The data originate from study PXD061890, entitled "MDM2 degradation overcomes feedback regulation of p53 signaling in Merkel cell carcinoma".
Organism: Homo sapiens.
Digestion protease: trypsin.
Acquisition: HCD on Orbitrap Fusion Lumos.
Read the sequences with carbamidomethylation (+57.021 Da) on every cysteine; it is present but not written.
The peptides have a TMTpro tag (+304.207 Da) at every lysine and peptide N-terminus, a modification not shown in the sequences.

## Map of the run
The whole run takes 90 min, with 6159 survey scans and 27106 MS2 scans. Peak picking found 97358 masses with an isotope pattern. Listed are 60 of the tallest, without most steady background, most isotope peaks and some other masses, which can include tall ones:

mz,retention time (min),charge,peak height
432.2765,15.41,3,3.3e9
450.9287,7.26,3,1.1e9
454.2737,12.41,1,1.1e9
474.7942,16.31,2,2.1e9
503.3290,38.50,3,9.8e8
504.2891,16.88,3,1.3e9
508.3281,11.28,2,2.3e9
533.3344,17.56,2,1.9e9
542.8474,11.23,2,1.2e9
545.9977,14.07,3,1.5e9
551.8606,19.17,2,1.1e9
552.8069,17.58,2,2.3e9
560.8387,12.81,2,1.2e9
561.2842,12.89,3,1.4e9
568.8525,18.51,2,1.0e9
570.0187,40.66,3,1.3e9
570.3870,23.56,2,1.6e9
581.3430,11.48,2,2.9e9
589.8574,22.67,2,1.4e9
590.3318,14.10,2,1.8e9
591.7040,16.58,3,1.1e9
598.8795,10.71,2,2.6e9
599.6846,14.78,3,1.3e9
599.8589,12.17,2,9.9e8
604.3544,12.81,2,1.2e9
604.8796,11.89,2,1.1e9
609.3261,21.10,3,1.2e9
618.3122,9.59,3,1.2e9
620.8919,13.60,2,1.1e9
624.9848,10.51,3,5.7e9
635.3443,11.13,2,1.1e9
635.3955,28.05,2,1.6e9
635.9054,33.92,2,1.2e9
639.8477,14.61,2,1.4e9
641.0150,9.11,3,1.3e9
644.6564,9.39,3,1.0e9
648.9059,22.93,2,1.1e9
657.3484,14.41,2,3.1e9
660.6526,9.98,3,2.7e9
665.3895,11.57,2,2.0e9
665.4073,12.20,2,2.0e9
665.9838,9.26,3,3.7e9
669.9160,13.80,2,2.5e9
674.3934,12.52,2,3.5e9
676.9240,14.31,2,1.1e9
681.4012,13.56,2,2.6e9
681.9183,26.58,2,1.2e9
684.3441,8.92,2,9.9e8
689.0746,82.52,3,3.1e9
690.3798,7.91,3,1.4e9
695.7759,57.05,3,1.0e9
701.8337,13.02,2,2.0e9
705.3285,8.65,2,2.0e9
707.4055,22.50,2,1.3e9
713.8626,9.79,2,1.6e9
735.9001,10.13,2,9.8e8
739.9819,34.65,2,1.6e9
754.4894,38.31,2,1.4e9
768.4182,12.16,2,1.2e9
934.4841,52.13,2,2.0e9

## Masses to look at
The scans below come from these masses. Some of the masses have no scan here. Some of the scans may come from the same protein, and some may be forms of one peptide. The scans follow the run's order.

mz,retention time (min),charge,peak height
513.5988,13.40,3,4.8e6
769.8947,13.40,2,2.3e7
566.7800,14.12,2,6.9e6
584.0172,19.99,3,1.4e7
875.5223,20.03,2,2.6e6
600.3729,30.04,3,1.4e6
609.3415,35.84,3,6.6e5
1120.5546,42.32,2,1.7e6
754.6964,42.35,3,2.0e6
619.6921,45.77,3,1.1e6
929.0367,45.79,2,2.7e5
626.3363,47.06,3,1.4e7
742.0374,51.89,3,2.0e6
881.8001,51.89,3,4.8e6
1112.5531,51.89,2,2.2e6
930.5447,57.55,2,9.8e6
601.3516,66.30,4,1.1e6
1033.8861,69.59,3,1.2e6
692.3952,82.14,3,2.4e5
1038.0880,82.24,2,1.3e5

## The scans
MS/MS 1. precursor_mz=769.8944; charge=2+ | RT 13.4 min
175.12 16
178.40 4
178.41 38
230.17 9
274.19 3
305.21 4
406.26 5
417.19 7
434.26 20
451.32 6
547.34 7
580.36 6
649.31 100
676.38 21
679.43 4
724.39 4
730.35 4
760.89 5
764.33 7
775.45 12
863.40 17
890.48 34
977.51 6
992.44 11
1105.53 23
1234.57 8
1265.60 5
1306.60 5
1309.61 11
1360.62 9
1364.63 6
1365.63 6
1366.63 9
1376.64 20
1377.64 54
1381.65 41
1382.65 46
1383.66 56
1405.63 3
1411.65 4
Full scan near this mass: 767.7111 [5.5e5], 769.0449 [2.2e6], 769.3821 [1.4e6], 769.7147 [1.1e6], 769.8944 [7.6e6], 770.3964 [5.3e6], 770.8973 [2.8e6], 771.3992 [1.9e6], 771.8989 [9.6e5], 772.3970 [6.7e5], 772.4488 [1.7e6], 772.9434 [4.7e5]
Explained peaks: 175.12 y1+; 274.19 y2+; 649.31 y5+; 764.33 y6+; 863.40 y7+; 992.44 y8+; 1105.53 y9+; 434.26 b1+; 547.34 b2+; 676.38 b3+; 775.45 b4+; 890.48 b5+; 977.51 b6+; 1265.60 b8+; 417.19 y3-NH3+; 406.26 a1+; 760.89 prec-H2O++; 305.21 tag ion
Proposed peptide: ELEVDSQCVR
Certainty: secure
Also possible: none
Protein: Lysine-specific demethylase 9 (RSBN1, Q5VWQ0)

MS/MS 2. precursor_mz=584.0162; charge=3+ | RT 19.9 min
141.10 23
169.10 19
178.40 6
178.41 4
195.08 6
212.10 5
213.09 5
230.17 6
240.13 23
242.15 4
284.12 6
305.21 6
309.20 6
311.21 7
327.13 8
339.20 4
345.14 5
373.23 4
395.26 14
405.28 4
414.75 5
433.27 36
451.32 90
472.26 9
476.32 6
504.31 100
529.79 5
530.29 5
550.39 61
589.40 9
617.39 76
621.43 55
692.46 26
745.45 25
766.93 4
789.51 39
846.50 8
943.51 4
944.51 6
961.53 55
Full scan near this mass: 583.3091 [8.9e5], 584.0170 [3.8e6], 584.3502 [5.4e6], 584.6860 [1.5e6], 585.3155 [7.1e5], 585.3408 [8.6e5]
Explained peaks: 451.32 y1+; 550.39 y2+; 621.43 y3+; 692.46 y4+; 789.51 y5+; 395.26 y5++; 433.27 b1+; 504.31 b2+; 617.39 b3+; 745.45 b4+; 846.50 b5+; 961.53 b6+; 943.51 b6-H2O+; 944.51 b6-NH3+; 405.28 a1+; 476.32 a2+; 589.40 a3+; 141.10 int PA-CO; 169.10 int PA; 213.09 int DP; 240.13 int PAA; 242.15 int LQ; 284.12 int DPA; 327.13 int QTD-H2O; 339.20 int PAAV; 345.14 int QTD; 305.21 tag ion
Proposed peptide: QALQTDPAAVK
Certainty: secure
Also possible: none
Protein: Unconventional myosin-IXb (MYO9B, Q13459)

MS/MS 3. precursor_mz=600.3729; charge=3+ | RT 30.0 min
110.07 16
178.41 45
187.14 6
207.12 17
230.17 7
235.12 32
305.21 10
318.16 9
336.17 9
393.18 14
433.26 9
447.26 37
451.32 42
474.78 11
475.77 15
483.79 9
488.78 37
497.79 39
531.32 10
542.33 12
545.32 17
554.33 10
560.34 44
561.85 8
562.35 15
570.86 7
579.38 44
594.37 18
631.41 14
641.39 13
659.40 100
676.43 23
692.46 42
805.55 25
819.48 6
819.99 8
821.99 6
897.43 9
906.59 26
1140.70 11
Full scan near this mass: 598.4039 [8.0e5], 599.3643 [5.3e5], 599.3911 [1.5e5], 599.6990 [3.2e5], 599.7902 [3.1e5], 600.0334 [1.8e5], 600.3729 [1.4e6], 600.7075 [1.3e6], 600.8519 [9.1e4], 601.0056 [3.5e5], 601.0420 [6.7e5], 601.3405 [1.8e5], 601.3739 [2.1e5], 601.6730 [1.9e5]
Explained peaks: 451.32 y1+; 579.38 y2+; 692.46 y3+; 805.55 y4+; 906.59 y5+; 1140.70 y7+; 570.86 y7++; 560.34 b3+; 659.40 b4+; 447.26 b6++; 497.79 b7++; 554.33 b8++; 562.35 y2-NH3+; 561.85 y7-H2O++; 542.33 b3-H2O+; 641.39 b4-H2O+; 488.78 b7-H2O++; 545.32 b8-H2O++; 631.41 a4+; 594.37 prec-H2O+++; 207.12 int PH-CO; 235.12 int PH; 318.16 int PHT-H2O; 336.17 int PHT; 110.07 immonium H; 305.21 tag ion
Proposed peptide: PGTVPHTLLQK
Certainty: secure
Also possible: none
Protein: Autism susceptibility gene 2 protein (AUTS2, Q8WXX7)

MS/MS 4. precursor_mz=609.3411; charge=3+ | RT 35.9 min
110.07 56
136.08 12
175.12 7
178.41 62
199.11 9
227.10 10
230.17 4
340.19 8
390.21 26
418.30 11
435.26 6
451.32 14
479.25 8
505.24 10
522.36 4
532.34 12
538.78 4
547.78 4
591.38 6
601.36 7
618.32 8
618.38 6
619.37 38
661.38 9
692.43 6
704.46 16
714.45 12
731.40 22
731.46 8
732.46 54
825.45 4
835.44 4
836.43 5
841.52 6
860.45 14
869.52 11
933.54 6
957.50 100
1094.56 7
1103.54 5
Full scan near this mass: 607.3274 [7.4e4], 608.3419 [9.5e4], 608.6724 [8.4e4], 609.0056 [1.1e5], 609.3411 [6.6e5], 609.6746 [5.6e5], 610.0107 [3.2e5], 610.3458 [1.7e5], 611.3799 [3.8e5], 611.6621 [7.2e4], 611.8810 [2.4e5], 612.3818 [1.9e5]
Explained peaks: 175.12 y1+; 390.21 y3+; 505.24 y4+; 618.32 y5+; 731.40 y6+; 860.45 y7+; 957.50 y8+; 479.25 y8++; 1094.56 y9+; 547.78 y9++; 418.30 b1+; 532.34 b2+; 619.37 b3+; 732.46 b4+; 869.52 b5+; 435.26 b5++; 538.78 y9-H2O++; 601.36 b3-H2O+; 714.45 b4-H2O+; 591.38 a3+; 704.46 a4+; 841.52 a5+; 199.11 int PE-CO; 227.10 int PE; 340.19 int PEL; 110.07 immonium H
Proposed peptide: INSLHPELLDTNR
Certainty: secure
Also possible: none
Protein: Glucose-induced degradation protein 8 homolog (GID8, Q9NWU2)

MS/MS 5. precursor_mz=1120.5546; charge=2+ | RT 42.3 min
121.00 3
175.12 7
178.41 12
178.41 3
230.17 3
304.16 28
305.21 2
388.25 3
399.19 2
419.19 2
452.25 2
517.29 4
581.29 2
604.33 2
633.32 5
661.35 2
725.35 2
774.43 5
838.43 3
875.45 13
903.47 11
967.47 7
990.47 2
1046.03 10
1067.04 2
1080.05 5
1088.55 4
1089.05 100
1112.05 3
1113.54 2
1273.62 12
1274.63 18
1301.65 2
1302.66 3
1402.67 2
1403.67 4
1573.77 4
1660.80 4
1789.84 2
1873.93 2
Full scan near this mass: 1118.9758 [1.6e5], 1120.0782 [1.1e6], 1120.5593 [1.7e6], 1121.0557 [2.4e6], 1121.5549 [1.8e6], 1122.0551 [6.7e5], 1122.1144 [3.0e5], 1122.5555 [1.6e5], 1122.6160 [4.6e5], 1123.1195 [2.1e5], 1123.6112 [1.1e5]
Explained peaks: 175.12 y1+; 304.16 y2+; 419.19 y3+; 633.32 y5+; 875.45 y7+; 990.47 y8+; 1273.62 y11+; 1402.67 y12+; 452.25 b1+; 581.29 b2+; 725.35 b4+; 838.43 b5+; 967.47 b6+; 517.29 b2-CH4SO+; 604.33 b3-CH4SO+; 661.35 b4-CH4SO+; 774.43 b5-CH4SO+; 903.47 b6-CH4SO+; 1301.65 b10-CH4SO+; 1088.55 prec-CH4SO++; 399.19 int PSVD; 305.21 tag ion; 1274.63 y11+ iso1; 1302.66 b10-CH4SO+ iso1
Proposed peptide: M(+15.99)ESGIEPSVDLETLDER
Certainty: secure
Also possible: none
Protein: Glucose-induced degradation protein 8 homolog (GID8, Q9NWU2)

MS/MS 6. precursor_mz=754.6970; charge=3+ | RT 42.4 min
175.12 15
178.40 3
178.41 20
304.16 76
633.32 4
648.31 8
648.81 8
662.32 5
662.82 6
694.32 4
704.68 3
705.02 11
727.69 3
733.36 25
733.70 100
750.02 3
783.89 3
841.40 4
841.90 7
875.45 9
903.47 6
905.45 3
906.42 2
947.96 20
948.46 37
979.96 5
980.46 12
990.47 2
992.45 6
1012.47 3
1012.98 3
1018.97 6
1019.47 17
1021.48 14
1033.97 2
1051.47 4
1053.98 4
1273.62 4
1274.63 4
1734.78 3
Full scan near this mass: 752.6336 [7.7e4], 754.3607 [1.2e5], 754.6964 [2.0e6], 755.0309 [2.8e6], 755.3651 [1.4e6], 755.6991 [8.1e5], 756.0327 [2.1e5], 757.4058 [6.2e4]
Explained peaks: 175.12 y1+; 304.16 y2+; 633.32 y5+; 875.45 y7+; 990.47 y8+; 1273.62 y11+; 841.40 y15++; 733.36 prec-CH4SO+++; 841.90 y15++ iso1; 1274.63 y11+ iso1
Proposed peptide: M(+15.99)ESGIEPSVDLETLDER + a sodium ion in place of a proton (+21.982 Da) (site open)
Certainty: uncertain
Also possible: none
Protein: Glucose-induced degradation protein 8 homolog (GID8, Q9NWU2), if the peptide is right

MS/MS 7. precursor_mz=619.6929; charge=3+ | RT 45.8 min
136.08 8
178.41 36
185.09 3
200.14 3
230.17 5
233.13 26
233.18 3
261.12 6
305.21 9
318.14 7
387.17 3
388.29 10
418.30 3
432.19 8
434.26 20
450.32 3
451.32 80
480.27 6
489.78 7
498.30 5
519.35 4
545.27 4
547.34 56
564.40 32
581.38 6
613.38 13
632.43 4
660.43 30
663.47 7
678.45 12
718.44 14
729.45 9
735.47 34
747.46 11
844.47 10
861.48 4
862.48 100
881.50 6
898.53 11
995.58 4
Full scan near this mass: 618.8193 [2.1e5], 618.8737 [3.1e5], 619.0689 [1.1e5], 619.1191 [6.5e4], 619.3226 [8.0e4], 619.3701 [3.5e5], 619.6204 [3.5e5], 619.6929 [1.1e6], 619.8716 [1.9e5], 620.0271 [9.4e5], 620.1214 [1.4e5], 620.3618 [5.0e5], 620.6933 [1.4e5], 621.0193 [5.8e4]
Explained peaks: 451.32 y1+; 564.40 y2+; 678.45 y3+; 735.47 y4+; 898.53 y5+; 995.58 y6+; 498.30 y6++; 434.26 b1+; 547.34 b2+; 660.43 b3+; 747.46 b4+; 862.48 b5+; 718.44 y4-NH3+; 881.50 y5-NH3+; 489.78 y6-NH3++; 729.45 b4-H2O+; 844.47 b5-H2O+; 519.35 a2+; 632.43 a3+; 233.13 int PY-CO; 261.12 int PY; 318.14 int PYG; 432.19 int PYGN; 545.27 int PYGNL; 136.08 immonium Y; 305.21 tag ion
Proposed peptide: ELISDPYGNLK
Certainty: secure
Also possible: none
Protein: ATP-dependent DNA helicase Q5 (RECQL5, O94762)

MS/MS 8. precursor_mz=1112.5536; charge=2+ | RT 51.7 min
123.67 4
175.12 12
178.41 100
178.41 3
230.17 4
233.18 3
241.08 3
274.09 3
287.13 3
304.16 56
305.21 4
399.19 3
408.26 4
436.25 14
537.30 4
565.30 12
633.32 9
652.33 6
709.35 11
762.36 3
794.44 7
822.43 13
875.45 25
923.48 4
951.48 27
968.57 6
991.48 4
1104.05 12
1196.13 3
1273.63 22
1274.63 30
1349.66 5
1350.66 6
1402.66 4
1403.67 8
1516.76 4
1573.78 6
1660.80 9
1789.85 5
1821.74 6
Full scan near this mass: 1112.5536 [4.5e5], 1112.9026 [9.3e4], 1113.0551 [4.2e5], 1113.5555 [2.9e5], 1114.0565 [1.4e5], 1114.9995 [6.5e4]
Relative to scan 5, this peptide measures about 16.00 Da lighter. Shared peaks include scan 5's y1+, y2+, y5+, y7+, y11+ and y12+. Shifted by that mass: that scan's b1+ to 436.25, b2+ to 565.30, b4+ to 709.35, b5+ to 822.43, b6+ to 951.48.
Explained peaks: 175.12 y1+; 304.16 y2+; 633.32 y5+; 762.36 y6+; 875.45 y7+; 1273.63 y11+; 1402.66 y12+; 436.25 b1+; 565.30 b2+; 652.33 b3+; 709.35 b4+; 822.43 b5+; 951.48 b6+; 1349.66 b10+; 287.13 y2-NH3+; 1573.78 b12-H2O+; 408.26 a1+; 537.30 a2+; 794.44 a5+; 923.48 a6+; 399.19 int PSVD; 305.21 tag ion; 1274.63 y11+ iso1; 1350.66 b10+ iso1
Proposed peptide: MESGIEPSVDLETLDER
Certainty: secure
Also possible: none
Protein: Glucose-induced degradation protein 8 homolog (GID8, Q9NWU2)

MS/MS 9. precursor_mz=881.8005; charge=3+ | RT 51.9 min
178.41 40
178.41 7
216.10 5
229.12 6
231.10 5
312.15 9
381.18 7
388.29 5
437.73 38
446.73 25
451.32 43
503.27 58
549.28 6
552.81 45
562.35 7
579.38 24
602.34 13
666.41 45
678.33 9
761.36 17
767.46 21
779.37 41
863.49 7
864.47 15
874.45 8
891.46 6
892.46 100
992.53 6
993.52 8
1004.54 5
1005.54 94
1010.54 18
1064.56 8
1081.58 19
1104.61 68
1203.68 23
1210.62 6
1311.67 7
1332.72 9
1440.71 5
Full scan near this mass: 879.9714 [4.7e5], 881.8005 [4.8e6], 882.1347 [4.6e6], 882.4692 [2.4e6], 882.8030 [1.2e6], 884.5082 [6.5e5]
Explained peaks: 451.32 y1+; 579.38 y2+; 666.41 y3+; 767.46 y4+; 1010.54 y6+; 1081.58 y7+; 1210.62 y8+; 1311.67 y9+; 1440.71 y10+; 549.28 b2+; 678.33 b3+; 779.37 b4+; 892.46 b5+; 1005.54 b6+; 1104.61 b7+; 1203.68 b8+; 1332.72 b9+; 562.35 y2-NH3+; 863.49 y5-H2O+; 864.47 y5-NH3+; 992.53 y6-H2O+; 993.52 y6-NH3+; 1064.56 y7-NH3+; 761.36 b4-H2O+; 874.45 b5-H2O+; 216.10 int NT; 229.12 int VE; 231.10 int ET
Proposed peptide: EDETLLVVETEAENTSQK
Certainty: secure
Also possible: none
Protein: Unconventional myosin-IXb (MYO9B, Q13459)

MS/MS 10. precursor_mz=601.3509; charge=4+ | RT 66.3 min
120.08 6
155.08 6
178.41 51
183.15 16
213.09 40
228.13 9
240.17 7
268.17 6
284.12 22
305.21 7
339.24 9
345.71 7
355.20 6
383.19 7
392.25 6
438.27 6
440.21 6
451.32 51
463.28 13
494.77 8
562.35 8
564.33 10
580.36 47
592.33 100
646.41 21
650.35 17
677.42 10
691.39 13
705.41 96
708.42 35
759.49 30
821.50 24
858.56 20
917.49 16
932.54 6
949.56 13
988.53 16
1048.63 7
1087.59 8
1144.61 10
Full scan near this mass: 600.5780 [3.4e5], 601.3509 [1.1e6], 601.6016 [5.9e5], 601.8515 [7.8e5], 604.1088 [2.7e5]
Explained peaks: 451.32 y1+; 580.36 y2+; 708.42 y3+; 821.50 y4+; 949.56 y5+; 1048.63 y6+; 392.25 b1+; 463.28 b2+; 592.33 b3+; 705.41 b4+; 917.49 b6+; 988.53 b7+; 1087.59 b8+; 1144.61 b9+; 562.35 y2-H2O+; 691.39 y3-NH3+; 345.71 y3-H2O++; 932.54 y5-NH3+; 564.33 a3+; 677.42 a4+; 155.08 int GP; 213.09 int PD; 228.13 int VQ; 268.17 int GPI; 284.12 int PDA; 383.19 int PDAV; 438.27 int PIVQ; 440.21 int PDAVG; 305.21 tag ion
Proposed peptide: SAELPDAVGPIVQLQEK
Certainty: secure
Also possible: none
Protein: KH domain-containing RNA-binding protein QKI (QKI, Q96PU8)

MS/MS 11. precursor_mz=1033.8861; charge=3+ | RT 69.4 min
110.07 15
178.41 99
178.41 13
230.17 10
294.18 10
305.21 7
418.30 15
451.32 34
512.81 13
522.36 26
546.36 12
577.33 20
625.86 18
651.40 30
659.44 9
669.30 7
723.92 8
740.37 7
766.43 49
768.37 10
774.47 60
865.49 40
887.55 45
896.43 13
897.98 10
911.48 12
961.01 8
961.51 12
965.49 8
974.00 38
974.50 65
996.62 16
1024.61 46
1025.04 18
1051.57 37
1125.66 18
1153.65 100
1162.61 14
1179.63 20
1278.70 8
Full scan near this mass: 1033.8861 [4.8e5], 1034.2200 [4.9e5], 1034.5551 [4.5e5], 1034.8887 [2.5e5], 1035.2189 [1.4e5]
Explained peaks: 451.32 y1+; 522.36 y2+; 651.40 y3+; 766.43 y4+; 865.49 y5+; 1051.57 y6+; 1179.63 y7+; 1278.70 y8+; 974.00 y14++; 418.30 b1+; 546.36 b2+; 659.44 b3+; 774.47 b4+; 887.55 b5+; 1024.61 b6+; 512.81 b6++; 1153.65 b7+; 577.33 b7++; 625.86 b8++; 723.92 b10++; 911.48 b13++; 961.01 b14++; 1025.04 b15++; 1162.61 y7-NH3+; 965.49 y14-NH3++; 996.62 a6+; 1125.66 a7+; 294.18 int PPV; 669.30 int PPVSQC; 110.07 immonium H; 305.21 tag ion; 961.51 b14++ iso1; 974.50 y14++ iso1
Proposed peptide: LQLDLHEPPVSQCVQWVDEAK
Certainty: secure
Also possible: none
Protein: Lysine-specific demethylase 9 (RSBN1, Q5VWQ0)

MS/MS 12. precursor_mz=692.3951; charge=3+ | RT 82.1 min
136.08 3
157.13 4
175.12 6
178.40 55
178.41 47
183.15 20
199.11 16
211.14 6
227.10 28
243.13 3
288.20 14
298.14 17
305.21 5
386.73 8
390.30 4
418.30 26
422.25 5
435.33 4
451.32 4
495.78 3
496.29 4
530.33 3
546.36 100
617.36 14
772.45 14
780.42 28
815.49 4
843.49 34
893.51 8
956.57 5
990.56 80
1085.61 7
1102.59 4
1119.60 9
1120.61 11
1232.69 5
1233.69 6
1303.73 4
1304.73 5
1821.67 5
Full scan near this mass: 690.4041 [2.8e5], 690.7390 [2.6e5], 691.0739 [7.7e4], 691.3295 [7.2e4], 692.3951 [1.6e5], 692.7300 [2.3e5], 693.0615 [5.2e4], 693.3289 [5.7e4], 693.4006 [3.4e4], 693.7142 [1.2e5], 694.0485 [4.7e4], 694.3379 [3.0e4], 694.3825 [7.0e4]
Explained peaks: 175.12 y1+; 288.20 y2+; 530.33 y4+; 617.36 y5+; 780.42 y6+; 893.51 y7+; 990.56 y8+; 495.78 y8++; 1119.60 y9+; 1232.69 y10+; 1303.73 y11+; 418.30 b1+; 546.36 b2+; 772.45 b4+; 843.49 b5+; 956.57 b6+; 1085.61 b7+; 390.30 a1+; 815.49 a5+; 183.15 int PI-CO; 199.11 int PE-CO; 211.14 int PI; 227.10 int PE; 243.13 int LE; 298.14 int PEA; 136.08 immonium Y; 305.21 tag ion; 496.29 y8++ iso1; 1120.61 y9+ iso1; 1233.69 y10+ iso1; 1304.73 y11+ iso1
Proposed peptide: LQPEALEPIYSLELR
Certainty: secure
Also possible: none
Protein: AP-5 complex subunit beta-1 (AP5B1, Q2VPB7)

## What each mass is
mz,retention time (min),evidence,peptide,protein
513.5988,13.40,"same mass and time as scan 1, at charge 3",ELEVDSQCVR,RSBN1
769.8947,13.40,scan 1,ELEVDSQCVR,RSBN1
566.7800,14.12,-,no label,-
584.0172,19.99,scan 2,QALQTDPAAVK,MYO9B
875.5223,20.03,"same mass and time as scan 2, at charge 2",QALQTDPAAVK,MYO9B
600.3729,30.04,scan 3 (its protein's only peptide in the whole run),PGTVPHTLLQK,AUTS2 (rests on one peptide)
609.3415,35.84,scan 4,INSLHPELLDTNR,GID8
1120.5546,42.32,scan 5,M(+15.99)ESGIEPSVDLETLDER,GID8
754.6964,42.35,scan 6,"M(+15.99)ESGIEPSVDLETLDER, carrying a sodium ion in place of a proton (+21.982 Da) at an undetermined site (only a guess)","GID8, if the peptide is right"
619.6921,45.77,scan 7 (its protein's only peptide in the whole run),ELISDPYGNLK,RECQL5 (rests on one peptide)
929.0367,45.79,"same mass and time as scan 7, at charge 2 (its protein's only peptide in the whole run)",ELISDPYGNLK,RECQL5 (rests on one peptide)
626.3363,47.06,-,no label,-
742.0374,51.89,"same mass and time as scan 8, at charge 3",MESGIEPSVDLETLDER,GID8
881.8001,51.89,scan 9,EDETLLVVETEAENTSQK,MYO9B
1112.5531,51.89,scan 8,MESGIEPSVDLETLDER,GID8
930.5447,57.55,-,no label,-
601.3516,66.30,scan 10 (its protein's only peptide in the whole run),SAELPDAVGPIVQLQEK,QKI (rests on one peptide)
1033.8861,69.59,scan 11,LQLDLHEPPVSQCVQWVDEAK,RSBN1
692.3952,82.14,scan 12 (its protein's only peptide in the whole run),LQPEALEPIYSLELR,AP5B1 (rests on one peptide)
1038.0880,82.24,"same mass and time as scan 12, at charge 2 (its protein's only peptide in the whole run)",LQPEALEPIYSLELR,AP5B1 (rests on one peptide)

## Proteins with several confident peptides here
- Scans 1 and 11: 2 peptides of Lysine-specific demethylase 9 (RSBN1, Q5VWQ0). These scans cover residues 634-654 and 729-738 of its 802 residues.
- Scans 2 and 9: 2 peptides of Unconventional myosin-IXb (MYO9B, Q13459). These scans cover residues 1199-1216 and 1748-1758 of its 2157 residues.
- Scans 4, 5 and 8: 2 peptides of Glucose-induced degradation protein 8 homolog (GID8, Q9NWU2). These scans cover residues 51-67 and 86-98 of its 228 residues. Scan 6 may belong here too.